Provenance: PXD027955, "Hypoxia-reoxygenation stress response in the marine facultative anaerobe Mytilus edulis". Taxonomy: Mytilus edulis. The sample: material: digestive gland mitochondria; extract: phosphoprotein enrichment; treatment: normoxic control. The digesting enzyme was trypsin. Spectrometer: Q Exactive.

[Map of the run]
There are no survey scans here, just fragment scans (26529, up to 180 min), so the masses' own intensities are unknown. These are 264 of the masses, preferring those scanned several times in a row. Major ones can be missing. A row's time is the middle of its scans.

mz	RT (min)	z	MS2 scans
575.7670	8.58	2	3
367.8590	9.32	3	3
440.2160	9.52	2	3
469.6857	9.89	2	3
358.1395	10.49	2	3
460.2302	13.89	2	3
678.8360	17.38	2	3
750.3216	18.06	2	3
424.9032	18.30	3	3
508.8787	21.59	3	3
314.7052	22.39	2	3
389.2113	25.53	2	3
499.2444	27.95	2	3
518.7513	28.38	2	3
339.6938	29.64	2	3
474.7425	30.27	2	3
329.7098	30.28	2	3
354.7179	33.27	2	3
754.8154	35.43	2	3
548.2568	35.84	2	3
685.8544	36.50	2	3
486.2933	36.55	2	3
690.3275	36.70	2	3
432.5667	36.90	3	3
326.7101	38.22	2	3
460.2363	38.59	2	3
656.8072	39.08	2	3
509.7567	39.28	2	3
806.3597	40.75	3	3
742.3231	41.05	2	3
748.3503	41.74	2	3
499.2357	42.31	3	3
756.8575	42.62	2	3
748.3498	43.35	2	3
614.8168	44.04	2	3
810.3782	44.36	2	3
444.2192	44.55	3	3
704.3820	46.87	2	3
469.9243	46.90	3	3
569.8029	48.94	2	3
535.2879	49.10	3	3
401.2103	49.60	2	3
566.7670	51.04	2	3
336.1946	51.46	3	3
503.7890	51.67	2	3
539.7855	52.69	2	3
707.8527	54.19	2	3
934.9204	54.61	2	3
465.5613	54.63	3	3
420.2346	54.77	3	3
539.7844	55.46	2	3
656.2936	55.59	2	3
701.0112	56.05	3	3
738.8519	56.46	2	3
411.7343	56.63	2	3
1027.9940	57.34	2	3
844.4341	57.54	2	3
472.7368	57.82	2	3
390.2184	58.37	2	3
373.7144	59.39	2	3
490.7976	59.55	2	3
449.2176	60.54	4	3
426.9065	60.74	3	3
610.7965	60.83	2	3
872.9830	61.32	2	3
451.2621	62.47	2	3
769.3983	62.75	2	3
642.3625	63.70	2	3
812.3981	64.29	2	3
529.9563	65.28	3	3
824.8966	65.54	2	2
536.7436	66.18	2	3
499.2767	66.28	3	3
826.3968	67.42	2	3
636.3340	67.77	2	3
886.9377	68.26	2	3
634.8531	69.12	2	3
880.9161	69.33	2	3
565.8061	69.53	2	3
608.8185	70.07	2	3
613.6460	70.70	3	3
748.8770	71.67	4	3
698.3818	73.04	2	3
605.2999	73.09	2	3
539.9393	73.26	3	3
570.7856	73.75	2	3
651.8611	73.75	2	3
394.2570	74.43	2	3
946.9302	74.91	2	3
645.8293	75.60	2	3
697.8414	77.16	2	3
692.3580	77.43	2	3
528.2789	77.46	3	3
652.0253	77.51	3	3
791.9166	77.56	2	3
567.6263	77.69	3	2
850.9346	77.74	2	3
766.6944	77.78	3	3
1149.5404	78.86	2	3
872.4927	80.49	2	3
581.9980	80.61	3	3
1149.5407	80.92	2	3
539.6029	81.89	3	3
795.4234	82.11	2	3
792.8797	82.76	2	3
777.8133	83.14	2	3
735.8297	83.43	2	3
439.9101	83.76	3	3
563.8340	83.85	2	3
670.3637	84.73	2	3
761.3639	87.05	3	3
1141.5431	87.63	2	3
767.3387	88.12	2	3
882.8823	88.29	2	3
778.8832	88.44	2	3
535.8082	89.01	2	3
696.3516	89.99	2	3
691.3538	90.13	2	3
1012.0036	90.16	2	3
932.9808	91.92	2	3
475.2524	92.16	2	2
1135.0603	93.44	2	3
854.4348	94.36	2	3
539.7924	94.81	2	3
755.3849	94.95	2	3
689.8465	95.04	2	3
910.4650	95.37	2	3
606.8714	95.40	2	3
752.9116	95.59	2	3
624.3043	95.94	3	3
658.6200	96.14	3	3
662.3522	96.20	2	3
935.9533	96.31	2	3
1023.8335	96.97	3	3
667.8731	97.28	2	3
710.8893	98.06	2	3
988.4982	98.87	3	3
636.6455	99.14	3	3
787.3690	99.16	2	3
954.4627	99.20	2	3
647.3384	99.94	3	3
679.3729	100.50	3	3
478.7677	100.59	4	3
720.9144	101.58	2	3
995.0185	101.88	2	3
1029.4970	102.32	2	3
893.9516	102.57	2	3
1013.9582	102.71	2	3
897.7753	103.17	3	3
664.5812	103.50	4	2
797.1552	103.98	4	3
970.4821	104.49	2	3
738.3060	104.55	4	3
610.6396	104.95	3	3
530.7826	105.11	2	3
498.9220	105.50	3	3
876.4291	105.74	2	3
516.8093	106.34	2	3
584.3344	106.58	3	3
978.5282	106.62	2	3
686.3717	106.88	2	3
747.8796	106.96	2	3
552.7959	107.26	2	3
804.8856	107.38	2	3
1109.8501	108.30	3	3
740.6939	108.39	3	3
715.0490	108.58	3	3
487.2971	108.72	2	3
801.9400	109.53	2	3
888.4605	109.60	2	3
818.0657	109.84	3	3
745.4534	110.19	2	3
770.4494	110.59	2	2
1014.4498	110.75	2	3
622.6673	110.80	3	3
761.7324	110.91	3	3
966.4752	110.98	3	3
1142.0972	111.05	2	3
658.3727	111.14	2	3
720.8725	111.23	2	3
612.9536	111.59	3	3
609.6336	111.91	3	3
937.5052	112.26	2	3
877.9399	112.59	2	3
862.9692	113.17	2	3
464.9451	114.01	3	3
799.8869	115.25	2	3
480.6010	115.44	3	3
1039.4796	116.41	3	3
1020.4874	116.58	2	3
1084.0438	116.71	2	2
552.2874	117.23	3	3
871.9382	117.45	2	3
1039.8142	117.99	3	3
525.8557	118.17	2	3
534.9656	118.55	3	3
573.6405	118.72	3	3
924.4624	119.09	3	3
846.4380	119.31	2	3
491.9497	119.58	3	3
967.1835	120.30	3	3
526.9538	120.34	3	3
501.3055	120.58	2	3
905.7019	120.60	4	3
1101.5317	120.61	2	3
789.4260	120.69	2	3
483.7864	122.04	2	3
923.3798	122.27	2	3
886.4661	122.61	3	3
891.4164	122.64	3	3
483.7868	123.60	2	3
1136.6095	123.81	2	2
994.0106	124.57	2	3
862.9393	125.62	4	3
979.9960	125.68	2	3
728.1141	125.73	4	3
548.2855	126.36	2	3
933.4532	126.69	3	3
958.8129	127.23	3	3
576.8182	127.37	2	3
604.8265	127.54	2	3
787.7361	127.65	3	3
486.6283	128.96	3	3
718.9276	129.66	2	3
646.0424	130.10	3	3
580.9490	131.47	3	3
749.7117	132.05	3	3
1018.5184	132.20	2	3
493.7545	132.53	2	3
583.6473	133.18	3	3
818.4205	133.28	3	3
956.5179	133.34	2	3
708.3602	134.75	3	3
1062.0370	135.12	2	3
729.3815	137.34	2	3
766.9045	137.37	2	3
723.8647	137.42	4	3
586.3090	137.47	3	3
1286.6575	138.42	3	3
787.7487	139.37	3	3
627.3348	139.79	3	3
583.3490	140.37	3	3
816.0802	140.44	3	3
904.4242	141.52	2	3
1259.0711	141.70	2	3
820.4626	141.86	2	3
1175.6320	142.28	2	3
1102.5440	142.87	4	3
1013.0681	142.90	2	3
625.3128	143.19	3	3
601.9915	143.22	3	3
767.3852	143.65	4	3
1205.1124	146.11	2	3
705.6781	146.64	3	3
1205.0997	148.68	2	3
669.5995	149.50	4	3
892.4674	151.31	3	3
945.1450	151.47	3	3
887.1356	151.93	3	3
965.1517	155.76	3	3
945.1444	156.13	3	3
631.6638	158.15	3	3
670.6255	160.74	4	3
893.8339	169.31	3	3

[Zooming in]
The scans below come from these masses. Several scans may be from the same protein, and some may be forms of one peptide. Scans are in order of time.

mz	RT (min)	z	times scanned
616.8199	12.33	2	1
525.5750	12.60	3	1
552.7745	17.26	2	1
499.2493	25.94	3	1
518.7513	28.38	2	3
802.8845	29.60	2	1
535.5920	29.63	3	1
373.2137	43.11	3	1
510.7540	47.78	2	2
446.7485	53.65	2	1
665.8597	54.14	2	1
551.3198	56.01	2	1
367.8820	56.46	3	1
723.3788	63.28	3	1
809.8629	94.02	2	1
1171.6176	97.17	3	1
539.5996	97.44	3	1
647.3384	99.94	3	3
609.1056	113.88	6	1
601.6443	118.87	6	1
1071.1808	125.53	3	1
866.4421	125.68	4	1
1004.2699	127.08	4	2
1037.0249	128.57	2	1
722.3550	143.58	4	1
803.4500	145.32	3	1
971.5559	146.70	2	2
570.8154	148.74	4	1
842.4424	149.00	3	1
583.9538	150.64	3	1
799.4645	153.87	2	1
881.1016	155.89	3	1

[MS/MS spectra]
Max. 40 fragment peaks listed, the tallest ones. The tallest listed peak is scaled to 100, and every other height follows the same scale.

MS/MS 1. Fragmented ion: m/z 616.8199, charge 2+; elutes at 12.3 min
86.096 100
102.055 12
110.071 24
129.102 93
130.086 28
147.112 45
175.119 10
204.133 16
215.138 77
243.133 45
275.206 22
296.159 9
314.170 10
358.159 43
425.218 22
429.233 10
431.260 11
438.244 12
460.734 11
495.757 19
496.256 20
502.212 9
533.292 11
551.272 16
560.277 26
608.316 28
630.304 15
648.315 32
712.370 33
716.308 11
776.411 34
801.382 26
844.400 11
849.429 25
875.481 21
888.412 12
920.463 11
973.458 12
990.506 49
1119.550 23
Peptide candidates:
  IEDVKDEEKK - 0.99
Source protein: NAD-dependent epimerase/dehydratase domain-containing protein (MEDL_32712, A0A8S3SEA7)
Fragment ions: 147.112 y1, 275.206 y2, 533.292 y4, 648.315 y5, 776.411 y6, 875.481 y7, 438.244 y7^2, 990.506 y8, 495.757 y8^2, 1119.550 y9, 560.277 y9^2, 243.133 b2, 358.159 b3, 129.102 y1-H2O, 130.086 y1-NH3, 630.304 y5-H2O, 551.272 y9-H2O^2, 215.138 a2, 502.212 int(KDEE), 86.096 L/I immonium, 102.055 E immonium, 496.256 y8^2 iso1

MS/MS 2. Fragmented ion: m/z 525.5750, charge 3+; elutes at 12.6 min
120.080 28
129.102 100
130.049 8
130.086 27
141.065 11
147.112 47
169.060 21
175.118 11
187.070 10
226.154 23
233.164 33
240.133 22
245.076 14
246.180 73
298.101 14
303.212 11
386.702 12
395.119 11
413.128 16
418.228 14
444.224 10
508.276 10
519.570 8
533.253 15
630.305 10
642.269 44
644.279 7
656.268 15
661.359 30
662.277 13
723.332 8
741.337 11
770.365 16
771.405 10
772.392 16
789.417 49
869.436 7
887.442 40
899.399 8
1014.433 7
Peptide candidates:
  EGEDEKPKEN[+0.9840]GDVK - 0.99
Source protein: NAD-dependent epimerase/dehydratase domain-containing protein (MEDL_32712, A0A8S3SEA7)
Fragment ions: 147.112 y1, 246.180 y2, 418.228 y4, 533.253 y5, 887.442 y8, 444.224 y8^2, 508.276 y9^2, 630.305 y11^2, 723.332 y13^2, 187.070 b2, 129.102 y1-H2O, 130.086 y1-NH3, 644.279 y6-H2O, 869.436 y8-H2O, 169.060 b2-H2O, 298.101 b3-H2O, 413.128 b4-H2O, 656.268 b12-H2O^2, 519.570 prec-H2O^3, 226.154 int(KP), 245.076 int(ED), 642.269 int(PKEN[+0.9840]GD)

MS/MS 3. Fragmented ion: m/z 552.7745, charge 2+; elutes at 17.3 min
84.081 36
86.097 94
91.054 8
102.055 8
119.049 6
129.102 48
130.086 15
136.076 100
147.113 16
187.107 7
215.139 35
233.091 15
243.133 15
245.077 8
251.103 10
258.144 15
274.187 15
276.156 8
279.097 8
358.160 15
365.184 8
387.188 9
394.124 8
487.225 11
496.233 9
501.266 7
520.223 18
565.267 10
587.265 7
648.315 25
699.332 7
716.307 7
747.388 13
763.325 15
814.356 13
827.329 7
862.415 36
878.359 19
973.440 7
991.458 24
Relative to scan 1, the neutral mass is about 128.09 Da lighter. Recurring here: scan 1's b2, b3 and y1. Moved by the same mass: scan 1's y5 to 520.223 (y4 here), y6 to 648.315 (y5 here), y7 to 747.388 (y6 here), y8 to 862.415 (y7 here), y9 to 991.458 (y8 here).
Peptide candidates:
  IEDVKDEEK - 0.99
Source protein: NAD-dependent epimerase/dehydratase domain-containing protein (MEDL_32712, A0A8S3SEA7)
Fragment ions: 147.113 y1, 276.156 y2, 520.223 y4, 648.315 y5, 747.388 y6, 862.415 y7, 991.458 y8, 496.233 y8^2, 243.133 b2, 358.160 b3, 129.102 y1-H2O, 130.086 y1-NH3, 258.144 y2-H2O, 387.188 y3-H2O, 973.440 y8-H2O, 487.225 y8-H2O^2, 215.139 a2, 245.077 int(ED), 84.081 K-NH3 immonium, 86.097 L/I immonium, 102.055 E immonium
Further peaks fit a co-eluting peptide: YDDM[+15.9949]AEAM[+15.9949]K (2+), giving 279.097 b2, 365.184 y3, 394.124 b3, 565.267 y5, 827.329 y7

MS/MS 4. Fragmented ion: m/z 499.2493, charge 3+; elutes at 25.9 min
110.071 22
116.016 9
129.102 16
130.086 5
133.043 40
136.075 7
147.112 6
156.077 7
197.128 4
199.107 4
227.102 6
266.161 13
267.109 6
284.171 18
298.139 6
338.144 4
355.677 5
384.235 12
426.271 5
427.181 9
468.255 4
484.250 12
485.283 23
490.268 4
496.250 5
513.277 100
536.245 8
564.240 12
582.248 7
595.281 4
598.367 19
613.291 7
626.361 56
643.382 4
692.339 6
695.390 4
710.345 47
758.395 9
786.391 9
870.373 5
Peptide candidates:
  RLNELC[+57.0215]PEAEHK - 0.99
Source protein: NAD-dependent epimerase/dehydratase domain-containing protein (MEDL_32712, A0A8S3SEA7)
Fragment ions: 147.112 y1, 284.171 y2, 484.250 y4, 613.291 y5, 710.345 y6, 355.677 y6^2, 870.373 y7, 384.235 b3, 513.277 b4, 626.361 b5, 786.391 b6, 129.102 y1-H2O, 130.086 y1-NH3, 266.161 y2-H2O, 595.281 y5-H2O, 692.339 y6-H2O, 427.181 y7-NH3^2, 496.250 b4-NH3, 485.283 a4, 598.367 a5, 758.395 a6, 199.107 int(PE-CO), 227.102 int(PE), 267.109 int(EH), 298.139 int(PEA), 338.144 int(AEH), 564.240 int(PEAEH), 110.071 H immonium, 133.043 C(cam) immonium

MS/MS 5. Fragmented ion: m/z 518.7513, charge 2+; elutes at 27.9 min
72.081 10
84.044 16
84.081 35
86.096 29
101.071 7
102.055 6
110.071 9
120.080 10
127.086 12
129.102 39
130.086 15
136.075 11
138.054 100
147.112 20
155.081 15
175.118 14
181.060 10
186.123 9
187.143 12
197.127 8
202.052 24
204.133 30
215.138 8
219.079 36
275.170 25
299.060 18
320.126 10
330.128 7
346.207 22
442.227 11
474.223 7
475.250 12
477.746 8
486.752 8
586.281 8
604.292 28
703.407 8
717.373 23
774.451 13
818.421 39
Peptide candidates:
  AM[+15.9949]TLEEAAGK - 0.99
Source protein: NAD-dependent epimerase/dehydratase domain-containing protein (MEDL_32712, A0A8S3SEA7)
Fragment ions: 147.112 y1, 204.133 y2, 275.170 y3, 346.207 y4, 475.250 y5, 604.292 y6, 717.373 y7, 818.421 y8, 219.079 b2, 320.126 b3, 129.102 y1-H2O, 130.086 y1-NH3, 186.123 y2-H2O, 586.281 y6-H2O, 474.223 y9-H2O^2, 155.081 b2-CH4SO, 486.752 prec-CH4SO^2, 187.143 int(TL-CO), 197.127 int(TL-H2O), 215.138 int(TL), 330.128 int(EEA), 84.044 E-H2O immonium, 84.081 K-NH3 immonium, 86.096 L/I immonium, 102.055 E immonium

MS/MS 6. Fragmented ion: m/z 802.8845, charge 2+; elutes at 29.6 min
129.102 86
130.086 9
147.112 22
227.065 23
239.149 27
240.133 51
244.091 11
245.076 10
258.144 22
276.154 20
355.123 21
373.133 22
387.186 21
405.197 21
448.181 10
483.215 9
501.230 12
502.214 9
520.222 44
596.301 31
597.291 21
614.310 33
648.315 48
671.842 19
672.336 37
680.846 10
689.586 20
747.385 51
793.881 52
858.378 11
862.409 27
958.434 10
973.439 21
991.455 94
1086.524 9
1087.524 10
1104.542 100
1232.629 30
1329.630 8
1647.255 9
Against scan 3, this peptide measures about 500.22 Da heavier. Shared peaks include that scan's y1, y2, y4, y5, y6, y7 and y8. Shifted by that mass: scan 3's b3 to 858.378 (b7 here).
Peptide candidates:
  EDQKIEDVKDEEK - 0.99
Source protein: NAD-dependent epimerase/dehydratase domain-containing protein (MEDL_32712, A0A8S3SEA7)
Fragment ions: 147.112 y1, 276.154 y2, 405.197 y3, 520.222 y4, 648.315 y5, 747.385 y6, 862.409 y7, 991.455 y8, 1104.542 y9, 1232.629 y10, 680.846 y11^2, 245.076 b2, 373.133 b3, 501.230 b4, 614.310 b5, 858.378 b7, 129.102 y1-H2O, 130.086 y1-NH3, 258.144 y2-H2O, 387.186 y3-H2O, 502.214 y4-H2O, 973.439 y8-H2O, 1086.524 y9-H2O, 671.842 y11-H2O^2, 672.336 y11-NH3^2, 227.065 b2-H2O, 355.123 b3-H2O, 483.215 b4-H2O, 596.301 b5-H2O, 597.291 b5-NH3, 793.881 prec-H2O^2, 244.091 int(DQ), 1087.524 y9-H2O iso1

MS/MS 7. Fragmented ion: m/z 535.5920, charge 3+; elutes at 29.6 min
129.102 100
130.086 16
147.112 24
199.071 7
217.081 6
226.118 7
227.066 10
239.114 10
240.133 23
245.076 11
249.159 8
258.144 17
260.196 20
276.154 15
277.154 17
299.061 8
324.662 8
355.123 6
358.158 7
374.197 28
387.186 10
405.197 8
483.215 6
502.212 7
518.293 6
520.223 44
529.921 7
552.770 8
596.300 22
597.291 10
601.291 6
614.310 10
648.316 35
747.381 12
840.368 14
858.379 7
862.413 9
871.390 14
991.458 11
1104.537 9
Same neutral mass as scan 6, at another charge and at about the same time. The peaks in common include that scan's y2, y3, y4, y5, y6, y7, y8 and y9.
Peptide candidates:
  EDQKIEDVKDEEK - 0.99
Source protein: NAD-dependent epimerase/dehydratase domain-containing protein (MEDL_32712, A0A8S3SEA7)
Fragment ions: 147.112 y1, 276.154 y2, 405.197 y3, 520.223 y4, 648.316 y5, 324.662 y5^2, 747.381 y6, 374.197 y6^2, 862.413 y7, 991.458 y8, 1104.537 y9, 552.770 y9^2, 245.076 b2, 614.310 b5, 858.379 b7, 129.102 y1-H2O, 130.086 y1-NH3, 258.144 y2-H2O, 387.186 y3-H2O, 502.212 y4-H2O, 227.066 b2-H2O, 355.123 b3-H2O, 483.215 b4-H2O, 596.300 b5-H2O, 597.291 b5-NH3, 840.368 b7-H2O, 217.081 a2, 358.158 int(IED)

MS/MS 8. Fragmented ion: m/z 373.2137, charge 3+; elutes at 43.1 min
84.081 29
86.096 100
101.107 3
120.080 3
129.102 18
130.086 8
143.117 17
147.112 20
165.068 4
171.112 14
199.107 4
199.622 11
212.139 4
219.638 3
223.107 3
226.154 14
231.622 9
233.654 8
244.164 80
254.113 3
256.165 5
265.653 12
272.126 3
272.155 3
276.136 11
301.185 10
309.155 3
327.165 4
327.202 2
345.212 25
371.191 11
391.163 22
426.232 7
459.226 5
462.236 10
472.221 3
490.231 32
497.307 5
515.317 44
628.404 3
Peptide candidates:
  M[+15.9949]KDVLGITPK - 0.99
Source protein: NAD-dependent epimerase/dehydratase domain-containing protein (MEDL_32712, A0A8S3SEA7)
Fragment ions: 147.112 y1, 244.164 y2, 345.212 y3, 515.317 y5, 628.404 y6, 276.136 b2, 391.163 b3, 490.231 b4, 129.102 y1-H2O, 130.086 y1-NH3, 226.154 y2-H2O, 327.202 y3-H2O, 497.307 y5-H2O, 212.139 b2-CH4SO, 327.165 b3-CH4SO, 426.232 b4-CH4SO, 472.221 b4-H2O, 462.236 a4, 143.117 int(LG-CO), 171.112 int(LG), 199.107 int(TP), 84.081 K-NH3 immonium, 86.096 L/I immonium, 101.107 K immonium

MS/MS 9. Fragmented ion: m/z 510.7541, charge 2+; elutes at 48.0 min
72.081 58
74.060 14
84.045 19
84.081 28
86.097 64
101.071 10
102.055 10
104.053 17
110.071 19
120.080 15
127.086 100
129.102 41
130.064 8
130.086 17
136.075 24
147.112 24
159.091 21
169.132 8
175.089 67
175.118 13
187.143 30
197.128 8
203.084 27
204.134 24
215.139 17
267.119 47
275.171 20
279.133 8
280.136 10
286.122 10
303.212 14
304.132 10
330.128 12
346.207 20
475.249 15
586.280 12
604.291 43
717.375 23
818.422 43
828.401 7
Against scan 5, this peptide measures about 15.99 Da lighter. The peaks in common include scan 5's y1, y2, y3, y4, y5, y6, y7 and y8. Moved by the same mass: scan 5's b2 to 203.084, b3 to 304.132.
Peptide candidates:
  AMTLEEAAGK - 0.99
Source protein: NAD-dependent epimerase/dehydratase domain-containing protein (MEDL_32712, A0A8S3SEA7)
Fragment ions: 147.112 y1, 204.134 y2, 275.171 y3, 346.207 y4, 475.249 y5, 604.291 y6, 717.375 y7, 818.422 y8, 203.084 b2, 304.132 b3, 129.102 y1-H2O, 130.086 y1-NH3, 586.280 y6-H2O, 286.122 b3-H2O, 175.089 a2, 187.143 int(TL-CO), 197.128 int(TL-H2O), 215.139 int(TL), 330.128 int(EEA), 74.060 T immonium, 84.045 E-H2O immonium, 84.081 K-NH3 immonium, 86.097 L/I immonium, 102.055 E immonium, 104.053 M immonium

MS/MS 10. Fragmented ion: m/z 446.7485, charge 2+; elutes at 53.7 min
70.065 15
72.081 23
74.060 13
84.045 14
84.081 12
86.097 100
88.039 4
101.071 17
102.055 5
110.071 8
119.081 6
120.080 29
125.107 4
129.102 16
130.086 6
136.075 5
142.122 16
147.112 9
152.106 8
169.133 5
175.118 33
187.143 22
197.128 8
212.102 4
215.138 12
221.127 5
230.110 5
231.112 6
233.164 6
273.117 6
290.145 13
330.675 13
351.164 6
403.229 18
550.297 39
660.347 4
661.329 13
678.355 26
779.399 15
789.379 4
Peptide candidates:
  LTQFIDR - 0.98
Source protein: calcium/calmodulin-dependent protein kinase (MEDL_34569, A0A8S3SJZ9)
Fragment ions: 175.118 y1, 290.145 y2, 403.229 y3, 550.297 y4, 678.355 y5, 779.399 y6, 215.138 b2, 273.117 y2-NH3, 660.347 y5-H2O, 661.329 y5-NH3, 330.675 y5-H2O^2, 197.128 b2-H2O, 187.143 a2, 74.060 T immonium, 84.045 Q-NH3 immonium, 86.097 L/I immonium, 88.039 D immonium, 101.071 Q immonium, 120.080 F immonium

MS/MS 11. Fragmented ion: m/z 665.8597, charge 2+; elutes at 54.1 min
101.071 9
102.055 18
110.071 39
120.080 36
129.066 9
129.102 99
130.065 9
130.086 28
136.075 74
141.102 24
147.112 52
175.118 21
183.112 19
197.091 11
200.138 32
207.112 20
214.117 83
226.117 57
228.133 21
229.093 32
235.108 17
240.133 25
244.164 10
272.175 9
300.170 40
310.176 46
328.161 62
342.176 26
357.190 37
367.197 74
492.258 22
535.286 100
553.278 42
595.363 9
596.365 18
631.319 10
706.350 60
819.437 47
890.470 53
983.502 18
Peptide candidates:
  VNNLAIGNPQYK - 0.99
Source protein: Serine/threonine protein phosphatase 2A regulatory subunit (MEDL_28499, A0A8S3SCH9)
Fragment ions: 147.112 y1, 310.176 y2, 535.286 y4, 706.350 y6, 819.437 y7, 890.470 y8, 214.117 b2, 328.161 b3, 129.102 y1-H2O, 130.086 y1-NH3, 197.091 b2-NH3, 200.138 int(NL-CO), 226.117 int(PQ), 228.133 int(NL), 229.093 int(NN), 342.176 int(NNL), 101.071 Q immonium, 136.075 Y immonium

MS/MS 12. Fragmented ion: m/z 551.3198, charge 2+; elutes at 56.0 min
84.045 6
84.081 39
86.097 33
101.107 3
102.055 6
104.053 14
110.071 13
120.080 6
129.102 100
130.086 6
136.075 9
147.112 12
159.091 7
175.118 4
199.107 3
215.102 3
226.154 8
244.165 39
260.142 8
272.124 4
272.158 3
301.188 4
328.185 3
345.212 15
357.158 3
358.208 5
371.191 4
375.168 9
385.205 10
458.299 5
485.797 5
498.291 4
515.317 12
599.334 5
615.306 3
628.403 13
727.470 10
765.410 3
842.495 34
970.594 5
Against scan 8, this peptide measures about 15.99 Da lighter. Shared peaks include scan 8's y1, y2, y3, y5 and y6. Shifted by that mass: scan 8's b2 to 260.142, b3 to 375.168.
Peptide candidates:
  MKDVLGITPK - 0.99
Source protein: NAD-dependent epimerase/dehydratase domain-containing protein (MEDL_32712, A0A8S3SEA7)
Fragment ions: 147.112 y1, 244.165 y2, 345.212 y3, 458.299 y4, 515.317 y5, 628.403 y6, 727.470 y7, 842.495 y8, 970.594 y9, 485.797 y9^2, 260.142 b2, 375.168 b3, 129.102 y1-H2O, 130.086 y1-NH3, 226.154 y2-H2O, 328.185 y3-NH3, 498.291 y5-NH3, 357.158 b3-H2O, 199.107 int(TP), 215.102 int(DV), 272.158 int(GIT), 385.205 int(DVLG), 84.081 K-NH3 immonium, 86.097 L/I immonium, 101.107 K immonium, 104.053 M immonium

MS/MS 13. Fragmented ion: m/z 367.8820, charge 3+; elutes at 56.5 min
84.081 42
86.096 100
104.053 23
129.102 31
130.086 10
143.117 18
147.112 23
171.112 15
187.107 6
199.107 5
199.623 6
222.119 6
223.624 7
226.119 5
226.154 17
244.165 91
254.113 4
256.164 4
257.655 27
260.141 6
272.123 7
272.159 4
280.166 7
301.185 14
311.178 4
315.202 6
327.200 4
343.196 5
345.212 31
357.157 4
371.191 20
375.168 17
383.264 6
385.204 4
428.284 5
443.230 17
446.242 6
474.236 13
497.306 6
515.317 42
The same neutral mass as scan 12, at another charge and at about the same time. Shared peaks include that scan's b2, b3, y1, y2, y3 and y5.
Peptide candidates:
  MKDVLGITPK - 0.99
Source protein: NAD-dependent epimerase/dehydratase domain-containing protein (MEDL_32712, A0A8S3SEA7)
Fragment ions: 147.112 y1, 244.165 y2, 345.212 y3, 515.317 y5, 260.141 b2, 375.168 b3, 474.236 b4, 129.102 y1-H2O, 130.086 y1-NH3, 226.154 y2-H2O, 327.200 y3-H2O, 497.306 y5-H2O, 357.157 b3-H2O, 446.242 a4, 143.117 int(LG-CO), 171.112 int(LG), 199.107 int(TP), 272.159 int(GIT), 343.196 int(KDV), 383.264 int(VLGI), 385.204 int(DVLG), 84.081 K-NH3 immonium, 86.096 L/I immonium, 104.053 M immonium

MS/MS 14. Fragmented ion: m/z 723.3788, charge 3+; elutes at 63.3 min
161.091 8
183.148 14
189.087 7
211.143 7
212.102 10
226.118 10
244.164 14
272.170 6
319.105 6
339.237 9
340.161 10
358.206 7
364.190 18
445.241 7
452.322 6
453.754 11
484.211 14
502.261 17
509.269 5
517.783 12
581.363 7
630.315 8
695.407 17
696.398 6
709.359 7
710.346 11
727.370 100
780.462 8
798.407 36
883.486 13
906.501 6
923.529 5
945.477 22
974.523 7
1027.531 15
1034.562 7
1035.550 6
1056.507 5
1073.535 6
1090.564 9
Peptide candidates: no confident match

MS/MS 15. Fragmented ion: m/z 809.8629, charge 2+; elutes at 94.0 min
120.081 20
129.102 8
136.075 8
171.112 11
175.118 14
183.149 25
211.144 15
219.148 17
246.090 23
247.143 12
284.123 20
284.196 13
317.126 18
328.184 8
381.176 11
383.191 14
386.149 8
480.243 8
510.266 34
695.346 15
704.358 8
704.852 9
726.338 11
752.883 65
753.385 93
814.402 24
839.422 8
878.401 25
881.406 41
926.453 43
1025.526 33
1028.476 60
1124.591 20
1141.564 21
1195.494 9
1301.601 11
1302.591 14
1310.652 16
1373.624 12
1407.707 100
Peptide candidates: not identified

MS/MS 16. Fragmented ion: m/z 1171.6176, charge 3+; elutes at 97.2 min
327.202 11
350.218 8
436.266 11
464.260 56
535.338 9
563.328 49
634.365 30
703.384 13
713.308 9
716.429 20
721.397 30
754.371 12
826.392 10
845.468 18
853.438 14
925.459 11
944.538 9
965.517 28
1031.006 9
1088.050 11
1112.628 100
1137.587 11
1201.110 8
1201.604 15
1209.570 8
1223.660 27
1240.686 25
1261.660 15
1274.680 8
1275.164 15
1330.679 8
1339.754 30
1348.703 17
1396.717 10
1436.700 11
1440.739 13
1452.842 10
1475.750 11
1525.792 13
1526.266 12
Peptide candidates:
  NVIHVASPFPAQSPKDENEIVQPAVEGTQAVLK - 0.90
Source protein: NAD-dependent epimerase/dehydratase domain-containing protein (MEDL_32712, A0A8S3SEA7)
Fragment ions: 716.429 y7, 845.468 y8, 944.538 y9, 1112.628 y11, 1240.686 y12, 1339.754 y13, 1452.842 y14, 1396.717 y26^2, 1475.750 y28^2, 327.202 b3, 464.260 b4, 563.328 b5, 634.365 b6, 721.397 b7, 965.517 b9, 1261.660 b12, 1348.703 b13, 1031.006 b19^2, 1201.110 b22^2, 1223.660 y12-NH3, 703.384 b7-H2O, 1330.679 b13-H2O, 436.266 a4, 535.338 a5, 350.218 int(VIH), 713.308 int(PKDENE), 1201.604 b22^2 iso1

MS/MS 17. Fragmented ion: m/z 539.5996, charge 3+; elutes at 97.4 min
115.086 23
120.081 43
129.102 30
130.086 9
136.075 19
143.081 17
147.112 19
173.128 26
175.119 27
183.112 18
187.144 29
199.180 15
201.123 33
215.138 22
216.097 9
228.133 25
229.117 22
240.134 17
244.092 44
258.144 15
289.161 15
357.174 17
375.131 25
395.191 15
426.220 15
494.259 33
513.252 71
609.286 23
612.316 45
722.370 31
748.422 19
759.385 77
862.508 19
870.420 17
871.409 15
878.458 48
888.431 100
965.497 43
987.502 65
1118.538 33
Peptide candidates:
  AALNEMVEFVSHNR - 0.99
Source protein: Serine/threonine protein phosphatase 2A regulatory subunit (MEDL_28499, A0A8S3SCH9)
Fragment ions: 175.119 y1, 289.161 y2, 426.220 y3, 513.252 y4, 612.316 y5, 759.385 y6, 888.431 y7, 987.502 y8, 1118.538 y9, 143.081 b2, 870.420 y7-H2O, 871.409 y7-NH3, 115.086 a2, 201.123 int(VE-CO), 216.097 int(NE-CO), 228.133 int(LN), 229.117 int(VE), 244.092 int(NE), 357.174 int(LNE), 375.131 int(NEM), 120.081 F immonium

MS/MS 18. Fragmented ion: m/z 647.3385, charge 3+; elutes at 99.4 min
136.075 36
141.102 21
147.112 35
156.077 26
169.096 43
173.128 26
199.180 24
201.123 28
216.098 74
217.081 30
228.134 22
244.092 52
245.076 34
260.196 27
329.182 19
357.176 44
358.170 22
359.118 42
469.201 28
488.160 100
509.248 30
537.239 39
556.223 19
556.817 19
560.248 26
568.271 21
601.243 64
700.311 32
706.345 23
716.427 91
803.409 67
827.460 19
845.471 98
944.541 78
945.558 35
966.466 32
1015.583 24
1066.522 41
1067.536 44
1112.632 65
Against scan 16, this peptide measures about 1572.84 Da lighter. The peaks in common include that scan's y7, y8, y9 and y11.
Peptide candidates:
  DENEIVQPAVEGTQAVLK - 0.99
Source protein: NAD-dependent epimerase/dehydratase domain-containing protein (MEDL_32712, A0A8S3SEA7)
Fragment ions: 147.112 y1, 260.196 y2, 716.427 y7, 845.471 y8, 944.541 y9, 1015.583 y10, 1112.632 y11, 556.817 y11^2, 245.076 b2, 359.118 b3, 488.160 b4, 601.243 b5, 700.311 b6, 827.460 y8-H2O, 217.081 a2, 141.102 int(PA-CO), 169.096 int(PA), 216.098 int(EN-CO), 228.134 int(VQ), 244.092 int(EN), 357.176 int(NEI), 358.170 int(GTQA)

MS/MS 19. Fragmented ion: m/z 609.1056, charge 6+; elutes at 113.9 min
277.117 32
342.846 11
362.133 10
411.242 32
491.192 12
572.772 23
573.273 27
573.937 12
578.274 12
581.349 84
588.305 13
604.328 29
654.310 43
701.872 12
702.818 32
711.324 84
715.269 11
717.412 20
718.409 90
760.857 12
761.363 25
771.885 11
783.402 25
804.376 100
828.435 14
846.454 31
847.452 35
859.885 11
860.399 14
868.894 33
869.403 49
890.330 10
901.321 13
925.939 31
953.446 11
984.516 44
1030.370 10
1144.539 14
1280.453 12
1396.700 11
Peptide candidates:
  EFYSEADASHC[+57.0215]MQQILESVNYC[+57.0215]HEHGIVHR at M+3 - 0.85
Source protein: calcium/calmodulin-dependent protein kinase (MEDL_34569, A0A8S3SJZ9)
Fragment ions: 411.242 y3, 581.349 y5, 718.409 y6, 847.452 y7, 984.516 y8, 1144.539 y9, 572.772 y9^2, 654.310 y10^2, 711.324 y11^2, 760.857 y12^2, 804.376 y13^2, 868.894 y14^2, 277.117 b2, 702.818 y11-NH3^2, 859.885 y14-H2O^2, 573.273 y9^2 iso1, 761.363 y12^2 iso1, 869.403 y14^2 iso1

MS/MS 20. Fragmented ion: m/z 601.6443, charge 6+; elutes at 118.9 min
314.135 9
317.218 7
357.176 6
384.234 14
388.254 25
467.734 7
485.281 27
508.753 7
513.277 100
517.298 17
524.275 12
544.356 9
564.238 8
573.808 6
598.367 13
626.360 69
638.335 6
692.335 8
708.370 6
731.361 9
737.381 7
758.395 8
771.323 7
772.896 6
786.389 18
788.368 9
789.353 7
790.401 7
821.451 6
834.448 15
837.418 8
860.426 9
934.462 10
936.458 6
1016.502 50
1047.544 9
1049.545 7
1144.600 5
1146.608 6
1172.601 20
Against scan 4, this peptide measures about 2109.10 Da heavier. Recurring here: that scan's b3, b4, b5 and b6.
Peptide candidates:
  RLNELC[+57.0215]PEAEHKLEIVEADLTKPESWEAAVK - 0.90
Source protein: NAD-dependent epimerase/dehydratase domain-containing protein (MEDL_32712, A0A8S3SEA7)
Fragment ions: 317.218 y3, 388.254 y4, 517.298 y5, 790.401 y7, 1016.502 y9, 508.753 y9^2, 1144.600 y10, 737.381 y13^2, 772.896 y14^2, 837.418 y15^2, 384.234 b3, 513.277 b4, 626.360 b5, 786.389 b6, 860.426 b14^2, 485.281 a4, 598.367 a5, 758.395 a6, 314.135 int(PES), 357.176 int(LNE), 564.238 int(PEAEH), 692.335 int(PEAEHK)

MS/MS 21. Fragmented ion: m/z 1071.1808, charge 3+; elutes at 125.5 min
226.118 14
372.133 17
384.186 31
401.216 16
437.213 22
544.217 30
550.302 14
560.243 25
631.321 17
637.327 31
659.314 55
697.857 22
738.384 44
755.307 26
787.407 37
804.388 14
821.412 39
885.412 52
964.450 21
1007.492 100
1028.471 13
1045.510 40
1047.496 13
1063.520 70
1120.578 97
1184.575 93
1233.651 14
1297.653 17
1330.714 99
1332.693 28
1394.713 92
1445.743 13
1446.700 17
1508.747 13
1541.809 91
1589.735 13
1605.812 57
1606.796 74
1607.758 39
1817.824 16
Peptide candidates:
  EFKPQGYNVPTANC[+57.0215]PNPILWM[+15.9949]TSLFDR - 0.99
Source protein: NAD-dependent epimerase/dehydratase domain-containing protein (MEDL_32712, A0A8S3SEA7)
Fragment ions: 437.213 y3, 550.302 y4, 637.327 y5, 738.384 y6, 885.412 y7, 1184.575 y9, 1297.653 y10, 1394.713 y11, 697.857 y11^2, 1508.747 y12, 1605.812 y13, 964.450 b8, 1063.520 b9, 631.321 b11^2, 1446.700 b13, 1817.824 b16, 821.412 y7-CH4SO, 1007.492 y8-CH4SO, 1120.578 y9-CH4SO, 1330.714 y11-CH4SO, 1541.809 y13-CH4SO, 1045.510 b9-H2O, 226.118 int(PQ), 372.133 int(NC[+57.0215]P), 384.186 int(PTAN), 544.217 int(PTANC[+57.0215]), 560.243 int(PQGYN), 659.314 int(PQGYNV)

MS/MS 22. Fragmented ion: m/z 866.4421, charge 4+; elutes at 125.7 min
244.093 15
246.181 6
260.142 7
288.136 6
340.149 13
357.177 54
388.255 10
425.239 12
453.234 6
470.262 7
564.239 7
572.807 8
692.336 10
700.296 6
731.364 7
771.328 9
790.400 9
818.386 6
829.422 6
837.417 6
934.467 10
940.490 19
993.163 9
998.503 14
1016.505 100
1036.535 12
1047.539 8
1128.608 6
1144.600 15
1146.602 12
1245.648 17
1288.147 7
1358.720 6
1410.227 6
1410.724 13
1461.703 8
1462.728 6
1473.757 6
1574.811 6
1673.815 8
Peptide candidates:
  LNELC[+71.0371]PEAEHKLEIVEADLTKPESWEAAVK - 0.40
Source protein: NAD-dependent epimerase/dehydratase domain-containing protein (MEDL_32712, A0A8S3SEA7), if the peptide is right
Fragment ions: 246.181 y2, 388.255 y4, 1016.505 y9, 1144.600 y10, 572.807 y10^2, 1245.648 y11, 1358.720 y12, 1473.757 y13, 837.417 y15^2, 1128.608 y20^2, 1410.227 y25^2, 940.490 y25^3, 998.503 y26^3, 357.177 b3, 470.262 b4, 340.149 b3-NH3, 453.234 b4-NH3, 244.093 int(NE), 260.142 int(LC[+71.0371]-CO), 288.136 int(LC[+71.0371]), 564.239 int(PEAEH), 692.336 int(PEAEHK), 700.296 int(PESWEA), 1410.724 y25^2 iso1

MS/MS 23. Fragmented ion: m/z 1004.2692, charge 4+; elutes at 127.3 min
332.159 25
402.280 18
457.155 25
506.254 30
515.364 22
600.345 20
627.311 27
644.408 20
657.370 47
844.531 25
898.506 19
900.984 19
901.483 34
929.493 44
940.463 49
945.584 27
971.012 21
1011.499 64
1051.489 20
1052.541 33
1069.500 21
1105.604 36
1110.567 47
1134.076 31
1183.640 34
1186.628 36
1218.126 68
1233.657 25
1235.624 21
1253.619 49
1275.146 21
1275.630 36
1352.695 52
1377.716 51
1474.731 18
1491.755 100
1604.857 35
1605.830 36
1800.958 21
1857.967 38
Peptide candidates:
  ELPDEDKIELAVINPAYVM[+15.9949]GPVINGSQC[+57.0215]TSLEIVKR - 0.99
Source protein: NAD-dependent epimerase/dehydratase domain-containing protein (MEDL_32712, A0A8S3SEA7)
Fragment ions: 402.280 y3, 515.364 y4, 644.408 y5, 844.531 y7, 945.584 y8, 1105.604 y9, 1233.657 y10, 1377.716 y12, 1491.755 y13, 1604.857 y14, 1800.958 y16, 900.984 y16^2, 1857.967 y17, 929.493 y17^2, 1052.541 y19^2, 1134.076 y20^2, 1218.126 y22^2, 1275.146 y23^2, 940.463 b8, 1069.500 b9, 1253.619 b11, 627.311 b11^2, 1352.695 b12, 1474.731 y13-NH3, 1051.489 b9-H2O, 1235.624 b11-H2O, 332.159 int(PAY), 457.155 int(PDED), 901.483 y16^2 iso1

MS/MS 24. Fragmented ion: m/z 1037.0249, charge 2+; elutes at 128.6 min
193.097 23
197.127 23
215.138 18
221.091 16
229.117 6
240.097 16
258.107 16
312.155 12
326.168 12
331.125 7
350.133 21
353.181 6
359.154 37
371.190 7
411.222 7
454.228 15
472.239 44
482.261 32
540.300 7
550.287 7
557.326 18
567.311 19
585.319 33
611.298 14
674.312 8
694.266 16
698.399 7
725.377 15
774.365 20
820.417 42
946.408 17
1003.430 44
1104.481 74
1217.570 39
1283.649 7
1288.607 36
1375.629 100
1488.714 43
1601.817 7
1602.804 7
Peptide candidates:
  LTEQLISAITGGDYEAYTK - 0.99
Source protein: calcium/calmodulin-dependent protein kinase (MEDL_34569, A0A8S3SJZ9)
Fragment ions: 411.222 y3, 482.261 y4, 611.298 y5, 774.365 y6, 946.408 y8, 1003.430 y9, 1104.481 y10, 1217.570 y11, 1288.607 y12, 1375.629 y13, 1488.714 y14, 1601.817 y15, 215.138 b2, 472.239 b4, 585.319 b5, 698.399 b6, 197.127 b2-H2O, 326.168 b3-H2O, 454.228 b4-H2O, 567.311 b5-H2O, 557.326 a5, 240.097 int(EQ-H2O), 258.107 int(EQ), 331.125 int(TGGD), 353.181 int(EQL-H2O), 359.154 int(TEQ), 371.190 int(EQL)

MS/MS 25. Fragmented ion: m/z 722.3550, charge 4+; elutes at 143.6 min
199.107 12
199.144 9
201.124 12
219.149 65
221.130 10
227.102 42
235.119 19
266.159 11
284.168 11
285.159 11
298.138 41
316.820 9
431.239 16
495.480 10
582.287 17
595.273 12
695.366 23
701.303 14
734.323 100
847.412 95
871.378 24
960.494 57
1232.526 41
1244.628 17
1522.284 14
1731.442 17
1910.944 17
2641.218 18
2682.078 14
Peptide candidates:
  FVDPHVTC[+57.0215]FEPEALGNLIIGMDFHK - 0.90
Source protein: calcium/calmodulin-dependent protein kinase (MEDL_34569, A0A8S3SJZ9)
Fragment ions: 284.168 y2, 431.239 y3, 734.323 y6, 847.412 y7, 960.494 y8, 1244.628 y11, 1232.526 b10, 266.159 y2-H2O, 219.149 a2, 199.107 int(EP-CO), 201.124 int(VT), 227.102 int(EP), 235.119 int(PH), 298.138 int(PEA), 582.287 int(PEALGN)

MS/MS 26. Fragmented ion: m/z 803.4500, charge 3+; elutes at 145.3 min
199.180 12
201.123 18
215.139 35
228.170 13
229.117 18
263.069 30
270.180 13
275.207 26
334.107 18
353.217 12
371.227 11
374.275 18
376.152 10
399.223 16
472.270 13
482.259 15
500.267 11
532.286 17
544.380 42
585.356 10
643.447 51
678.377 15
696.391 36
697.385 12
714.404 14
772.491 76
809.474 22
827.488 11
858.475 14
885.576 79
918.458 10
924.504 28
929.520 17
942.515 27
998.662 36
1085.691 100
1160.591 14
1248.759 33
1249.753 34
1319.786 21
Peptide candidates:
  EIKETLIDM[+15.9949]AYSLIEVGLVKK - 0.99
Source protein: NAD-dependent epimerase/dehydratase domain-containing protein (MEDL_32712, A0A8S3SEA7)
Fragment ions: 275.207 y2, 374.275 y3, 544.380 y5, 643.447 y6, 772.491 y7, 885.576 y8, 998.662 y9, 1085.691 y10, 1248.759 y11, 1319.786 y12, 371.227 b3, 500.267 b4, 714.404 b6, 827.488 b7, 942.515 b8, 1160.591 b10, 353.217 b3-H2O, 482.259 b4-H2O, 696.391 b6-H2O, 697.385 b6-NH3, 809.474 b7-H2O, 924.504 b8-H2O, 215.139 a2, 201.123 int(SL), 228.170 int(VK), 229.117 int(ID), 263.069 int(DM[+15.9949]), 270.180 int(VGL), 334.107 int(DM[+15.9949]A), 376.152 int(IDM[+15.9949]), 399.223 int(IEVG), 1249.753 y11 iso1

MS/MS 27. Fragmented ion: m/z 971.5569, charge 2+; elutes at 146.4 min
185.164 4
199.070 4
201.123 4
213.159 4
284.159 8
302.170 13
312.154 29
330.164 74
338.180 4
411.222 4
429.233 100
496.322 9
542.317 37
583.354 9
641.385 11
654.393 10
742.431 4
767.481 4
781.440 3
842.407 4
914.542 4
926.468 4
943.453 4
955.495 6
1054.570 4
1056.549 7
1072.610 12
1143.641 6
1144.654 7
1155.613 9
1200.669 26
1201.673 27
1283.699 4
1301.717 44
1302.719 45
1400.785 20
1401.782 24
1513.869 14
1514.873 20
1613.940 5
Peptide candidates:
  [+42.0106]-SSIVLVTGATGFIASHIVK - 0.50
  [+42.0106]-SSLVLVTGATGFIASHIVK - 0.50
Source protein: NAD-dependent epimerase/dehydratase domain-containing protein (MEDL_32712, A0A8S3SEA7)
Fragment ions (first sequence): 496.322 y4, 583.354 y5, 654.393 y6, 767.481 y7, 914.542 y8, 1072.610 y10, 1143.641 y11, 1200.669 y12, 1301.717 y13, 1400.785 y14, 1513.869 y15, 330.164 b3, 429.233 b4, 542.317 b5, 641.385 b6, 742.431 b7, 1283.699 y13-H2O, 199.070 b2-H2O, 312.154 b3-H2O, 411.222 b4-H2O, 781.440 b8-H2O, 302.170 a3, 185.164 int(IV-CO), 201.123 int(SI), 213.159 int(IV), 338.180 int(SHI), 1144.654 y11 iso1, 1201.673 y12 iso1, 1302.719 y13 iso1, 1401.782 y14 iso1, 1514.873 y15 iso1

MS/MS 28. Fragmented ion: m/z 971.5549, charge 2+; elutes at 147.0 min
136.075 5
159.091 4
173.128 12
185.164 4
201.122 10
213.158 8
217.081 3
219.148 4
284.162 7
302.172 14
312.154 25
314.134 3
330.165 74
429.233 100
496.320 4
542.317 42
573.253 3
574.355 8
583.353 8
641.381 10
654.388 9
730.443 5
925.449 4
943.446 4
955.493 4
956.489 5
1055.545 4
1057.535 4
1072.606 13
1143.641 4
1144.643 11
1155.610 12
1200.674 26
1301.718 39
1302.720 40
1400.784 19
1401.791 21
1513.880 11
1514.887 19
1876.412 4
Peptide candidates:
  [+42.0106]-SSIVLVTGATGFIASHIVK - 0.50
  [+42.0106]-SSLVLVTGATGFIASHIVK - 0.50
Source protein: NAD-dependent epimerase/dehydratase domain-containing protein (MEDL_32712, A0A8S3SEA7)
Fragment ions (first sequence): 496.320 y4, 583.353 y5, 654.388 y6, 1072.606 y10, 1143.641 y11, 1200.674 y12, 1301.718 y13, 1400.784 y14, 1513.880 y15, 217.081 b2, 330.165 b3, 429.233 b4, 542.317 b5, 641.381 b6, 312.154 b3-H2O, 302.172 a3, 173.128 int(SI-CO), 185.164 int(IV-CO), 201.122 int(SI), 213.158 int(IV), 1302.720 y13 iso1, 1401.791 y14 iso1, 1514.887 y15 iso1

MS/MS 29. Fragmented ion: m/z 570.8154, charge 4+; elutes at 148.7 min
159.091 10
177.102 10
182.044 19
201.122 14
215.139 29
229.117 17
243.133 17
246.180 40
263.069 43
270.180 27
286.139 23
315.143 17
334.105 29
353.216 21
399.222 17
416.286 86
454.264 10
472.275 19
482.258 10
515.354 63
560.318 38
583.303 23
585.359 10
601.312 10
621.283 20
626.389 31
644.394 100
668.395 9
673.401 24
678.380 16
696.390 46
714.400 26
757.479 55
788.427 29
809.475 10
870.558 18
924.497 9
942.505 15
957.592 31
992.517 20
Against scan 26, this peptide measures about 128.10 Da lighter. The peaks in common include that scan's b6 and b8. Shifted by that mass: that scan's b3 to 243.133 (b2 here), y3 to 246.180 (y2 here), y5 to 416.286 (y4 here), y6 to 515.354 (y5 here), y7 to 644.394 (y6 here).
Peptide candidates:
  EIKETLIDM[+15.9949]AYSLIEVGLVK - 0.99
Source protein: NAD-dependent epimerase/dehydratase domain-containing protein (MEDL_32712, A0A8S3SEA7)
Fragment ions: 246.180 y2, 416.286 y4, 515.354 y5, 644.394 y6, 757.479 y7, 870.558 y8, 957.592 y9, 243.133 b2, 601.312 b5, 714.400 b6, 942.505 b8, 626.389 y6-H2O, 353.216 b3-H2O, 482.258 b4-H2O, 583.303 b5-H2O, 696.390 b6-H2O, 809.475 b7-H2O, 924.497 b8-H2O, 215.139 a2, 201.122 int(SL), 229.117 int(ID), 263.069 int(DM[+15.9949]), 270.180 int(VGL), 286.139 int(EVG), 334.105 int(DM[+15.9949]A), 399.222 int(IEVG), 472.275 int(IKET)

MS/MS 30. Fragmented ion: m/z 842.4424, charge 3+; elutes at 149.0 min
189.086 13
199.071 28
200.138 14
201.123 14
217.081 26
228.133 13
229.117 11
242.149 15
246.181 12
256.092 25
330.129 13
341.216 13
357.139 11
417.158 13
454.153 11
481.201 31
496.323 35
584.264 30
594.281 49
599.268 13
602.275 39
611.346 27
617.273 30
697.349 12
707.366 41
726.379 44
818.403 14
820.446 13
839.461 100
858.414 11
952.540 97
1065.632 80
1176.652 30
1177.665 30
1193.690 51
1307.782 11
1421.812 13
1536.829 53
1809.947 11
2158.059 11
Peptide candidates:
  DTGTNILSSVDDIQLLLDDHIVK at M+1 - 0.99
Source protein: DNAH (MEDL_32794, A0A8S3SBX2)
Fragment ions: 246.181 y2, 496.323 y4, 611.346 y5, 726.379 y6, 839.461 y7, 952.540 y8, 1065.632 y9, 1193.690 y10, 1421.812 y12, 1536.829 y13, 1809.947 y16, 217.081 b2, 602.275 b6, 1176.652 y10-NH3, 199.071 b2-H2O, 256.092 b3-H2O, 357.139 b4-H2O, 584.264 b6-H2O, 697.349 b7-H2O, 189.086 a2, 200.138 int(NI-CO), 201.123 int(LS), 228.133 int(NI), 229.117 int(DI), 242.149 int(IQ), 330.129 int(VDD), 341.216 int(NIL), 417.158 int(SVDD), 481.201 int(LDDH), 1177.665 y10-NH3 iso1

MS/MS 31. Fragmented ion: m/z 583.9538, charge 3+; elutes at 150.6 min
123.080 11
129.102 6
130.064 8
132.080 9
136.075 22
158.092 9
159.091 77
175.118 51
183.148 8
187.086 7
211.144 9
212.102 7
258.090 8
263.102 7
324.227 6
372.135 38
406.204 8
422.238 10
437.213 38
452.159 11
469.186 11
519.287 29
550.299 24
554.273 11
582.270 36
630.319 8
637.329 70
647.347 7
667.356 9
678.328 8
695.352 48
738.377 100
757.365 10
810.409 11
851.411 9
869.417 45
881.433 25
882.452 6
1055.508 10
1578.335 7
Compared with scan 21, the neutral mass is about 1461.68 Da lighter. Shared peaks include that scan's y3, y4, y5 and y6.
Peptide candidates:
  C[+57.0215]PNPILWMTSLFDR - 0.99
Source protein: NAD-dependent epimerase/dehydratase domain-containing protein (MEDL_32712, A0A8S3SEA7)
Fragment ions: 175.118 y1, 437.213 y3, 550.299 y4, 637.329 y5, 738.377 y6, 869.417 y7, 258.090 b2, 372.135 b3, 469.186 b4, 582.270 b5, 695.352 b6, 881.433 b7, 158.092 y1-NH3, 851.411 y7-H2O, 452.159 b4-NH3, 678.328 b6-NH3, 554.273 a5, 667.356 a6, 183.148 int(PI-CO), 211.144 int(PI), 212.102 int(PN), 263.102 int(FD), 324.227 int(PIL), 422.238 int(PNPI), 159.091 W immonium

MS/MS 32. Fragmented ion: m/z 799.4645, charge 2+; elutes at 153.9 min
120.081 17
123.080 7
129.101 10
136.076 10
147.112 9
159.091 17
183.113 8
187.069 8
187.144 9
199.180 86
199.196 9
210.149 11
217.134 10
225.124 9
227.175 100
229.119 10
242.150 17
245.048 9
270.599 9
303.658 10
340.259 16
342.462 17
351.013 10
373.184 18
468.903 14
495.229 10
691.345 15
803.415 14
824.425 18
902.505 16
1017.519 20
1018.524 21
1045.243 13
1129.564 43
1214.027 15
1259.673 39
Peptide candidates:
  LILLQDVLDEWLK - 0.99
Source protein: DNAH (MEDL_32794, A0A8S3SBX2)
Fragment ions: 147.112 y1, 803.415 y6, 902.505 y7, 1017.519 y8, 227.175 b2, 340.259 b3, 129.101 y1-H2O, 199.180 a2, 229.119 int(LD), 242.150 int(LQ), 159.091 W immonium, 1018.524 y8 iso1

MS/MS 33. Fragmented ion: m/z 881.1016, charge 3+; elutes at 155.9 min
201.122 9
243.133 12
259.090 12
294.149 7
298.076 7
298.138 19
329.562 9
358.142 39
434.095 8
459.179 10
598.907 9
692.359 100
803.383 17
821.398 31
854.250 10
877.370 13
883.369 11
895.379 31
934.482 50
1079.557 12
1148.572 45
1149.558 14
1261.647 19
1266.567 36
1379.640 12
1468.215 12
Peptide candidates:
  EVM[+15.9949]YLNELEEILDVIEPAEFTK at M+1 - 0.90
Source protein: Serine/threonine protein phosphatase 2A regulatory subunit (MEDL_28499, A0A8S3SCH9)
Fragment ions: 692.359 y6, 821.398 y7, 934.482 y8, 1148.572 y10, 1261.647 y11, 895.379 b7, 1266.567 b10, 1379.640 b11, 803.383 y7-H2O, 358.142 b3-H2O, 877.370 b7-H2O, 201.122 a2, 243.133 int(EL), 259.090 int(EE), 298.138 int(EPA)

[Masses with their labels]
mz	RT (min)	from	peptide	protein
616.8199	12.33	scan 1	IEDVKDEEKK	NAD-dependent epimerase/dehydratase domain-containing protein (A0A8S3SEA7)
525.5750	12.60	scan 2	EGEDEKPKEN[+0.9840]GDVK	NAD-dependent epimerase/dehydratase domain-containing protein (A0A8S3SEA7)
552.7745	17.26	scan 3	IEDVKDEEK	NAD-dependent epimerase/dehydratase domain-containing protein (A0A8S3SEA7)
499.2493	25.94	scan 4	RLNELC[+57.0215]PEAEHK	NAD-dependent epimerase/dehydratase domain-containing protein (A0A8S3SEA7)
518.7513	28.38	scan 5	AM[+15.9949]TLEEAAGK	NAD-dependent epimerase/dehydratase domain-containing protein (A0A8S3SEA7)
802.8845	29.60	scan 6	EDQKIEDVKDEEK	NAD-dependent epimerase/dehydratase domain-containing protein (A0A8S3SEA7)
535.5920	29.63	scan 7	EDQKIEDVKDEEK	NAD-dependent epimerase/dehydratase domain-containing protein (A0A8S3SEA7)
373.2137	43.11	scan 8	M[+15.9949]KDVLGITPK	NAD-dependent epimerase/dehydratase domain-containing protein (A0A8S3SEA7)
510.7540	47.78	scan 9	AMTLEEAAGK	NAD-dependent epimerase/dehydratase domain-containing protein (A0A8S3SEA7)
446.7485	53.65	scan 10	LTQFIDR	calcium/calmodulin-dependent protein kinase (A0A8S3SJZ9)
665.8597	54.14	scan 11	VNNLAIGNPQYK	Serine/threonine protein phosphatase 2A regulatory subunit (A0A8S3SCH9)
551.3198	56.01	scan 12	MKDVLGITPK	NAD-dependent epimerase/dehydratase domain-containing protein (A0A8S3SEA7)
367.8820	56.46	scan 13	MKDVLGITPK	NAD-dependent epimerase/dehydratase domain-containing protein (A0A8S3SEA7)
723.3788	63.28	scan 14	no label	-
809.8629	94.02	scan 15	no label	-
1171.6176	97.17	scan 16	NVIHVASPFPAQSPKDENEIVQPAVEGTQAVLK	NAD-dependent epimerase/dehydratase domain-containing protein (A0A8S3SEA7)
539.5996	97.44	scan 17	AALNEMVEFVSHNR	Serine/threonine protein phosphatase 2A regulatory subunit (A0A8S3SCH9)
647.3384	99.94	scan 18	DENEIVQPAVEGTQAVLK	NAD-dependent epimerase/dehydratase domain-containing protein (A0A8S3SEA7)
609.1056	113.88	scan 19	EFYSEADASHC[+57.0215]MQQILESVNYC[+57.0215]HEHGIVHR at M+3	calcium/calmodulin-dependent protein kinase (A0A8S3SJZ9)
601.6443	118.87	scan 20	RLNELC[+57.0215]PEAEHKLEIVEADLTKPESWEAAVK	NAD-dependent epimerase/dehydratase domain-containing protein (A0A8S3SEA7)
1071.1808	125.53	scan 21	EFKPQGYNVPTANC[+57.0215]PNPILWM[+15.9949]TSLFDR	NAD-dependent epimerase/dehydratase domain-containing protein (A0A8S3SEA7)
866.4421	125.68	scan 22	LNELC[+71.0371]PEAEHKLEIVEADLTKPESWEAAVK (only a guess)	NAD-dependent epimerase/dehydratase domain-containing protein (A0A8S3SEA7), if the peptide is right
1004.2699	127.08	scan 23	ELPDEDKIELAVINPAYVM[+15.9949]GPVINGSQC[+57.0215]TSLEIVKR	NAD-dependent epimerase/dehydratase domain-containing protein (A0A8S3SEA7)
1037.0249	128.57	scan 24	LTEQLISAITGGDYEAYTK	calcium/calmodulin-dependent protein kinase (A0A8S3SJZ9)
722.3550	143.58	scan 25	FVDPHVTC[+57.0215]FEPEALGNLIIGMDFHK	calcium/calmodulin-dependent protein kinase (A0A8S3SJZ9)
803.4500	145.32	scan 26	EIKETLIDM[+15.9949]AYSLIEVGLVKK	NAD-dependent epimerase/dehydratase domain-containing protein (A0A8S3SEA7)
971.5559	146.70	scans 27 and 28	[+42.0106]-SSIVLVTGATGFIASHIVK (I or L uncertain)	NAD-dependent epimerase/dehydratase domain-containing protein (A0A8S3SEA7)
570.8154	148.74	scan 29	EIKETLIDM[+15.9949]AYSLIEVGLVK	NAD-dependent epimerase/dehydratase domain-containing protein (A0A8S3SEA7)
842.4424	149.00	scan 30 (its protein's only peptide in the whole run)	DTGTNILSSVDDIQLLLDDHIVK at M+1	DNAH (A0A8S3SBX2) (rests on one peptide)
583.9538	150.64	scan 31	C[+57.0215]PNPILWMTSLFDR	NAD-dependent epimerase/dehydratase domain-containing protein (A0A8S3SEA7)
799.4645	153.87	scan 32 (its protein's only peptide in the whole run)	LILLQDVLDEWLK	DNAH (A0A8S3SBX2) (rests on one peptide)
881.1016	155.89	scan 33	EVM[+15.9949]YLNELEEILDVIEPAEFTK at M+1	Serine/threonine protein phosphatase 2A regulatory subunit (A0A8S3SCH9)

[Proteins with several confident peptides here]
- Scans 1, 2, 3, 4, 5, 6, 7, 8, 9, 12, 13, 16, 18, 20, 21, 23, 26, 27, 28, 29 and 31: 16 peptides of NAD-dependent epimerase/dehydratase domain-containing protein (MEDL_32712, A0A8S3SEA7). These scans cover residues 7-25, 49-79, 83-115, 181-216, 245-254, 275-301, 321-351, 377-390 and 405-418 of its 450 residues. Scan 22 may belong here too.
- Scans 10, 19, 24 and 25: 4 peptides of calcium/calmodulin-dependent protein kinase (MEDL_34569, A0A8S3SJZ9). These scans cover residues 41-70, 311-354 and 392-398 of its 570 residues.
- Scans 11, 17 and 33: 3 peptides of Serine/threonine protein phosphatase 2A regulatory subunit (MEDL_28499, A0A8S3SCH9). These scans cover residues 129-142, 359-380 and 471-482 of its 580 residues.
- Scans 30 and 32: 2 peptides of DNAH (MEDL_32794, A0A8S3SBX2). These scans cover residues 925-947 and 971-983 of its 2458 residues.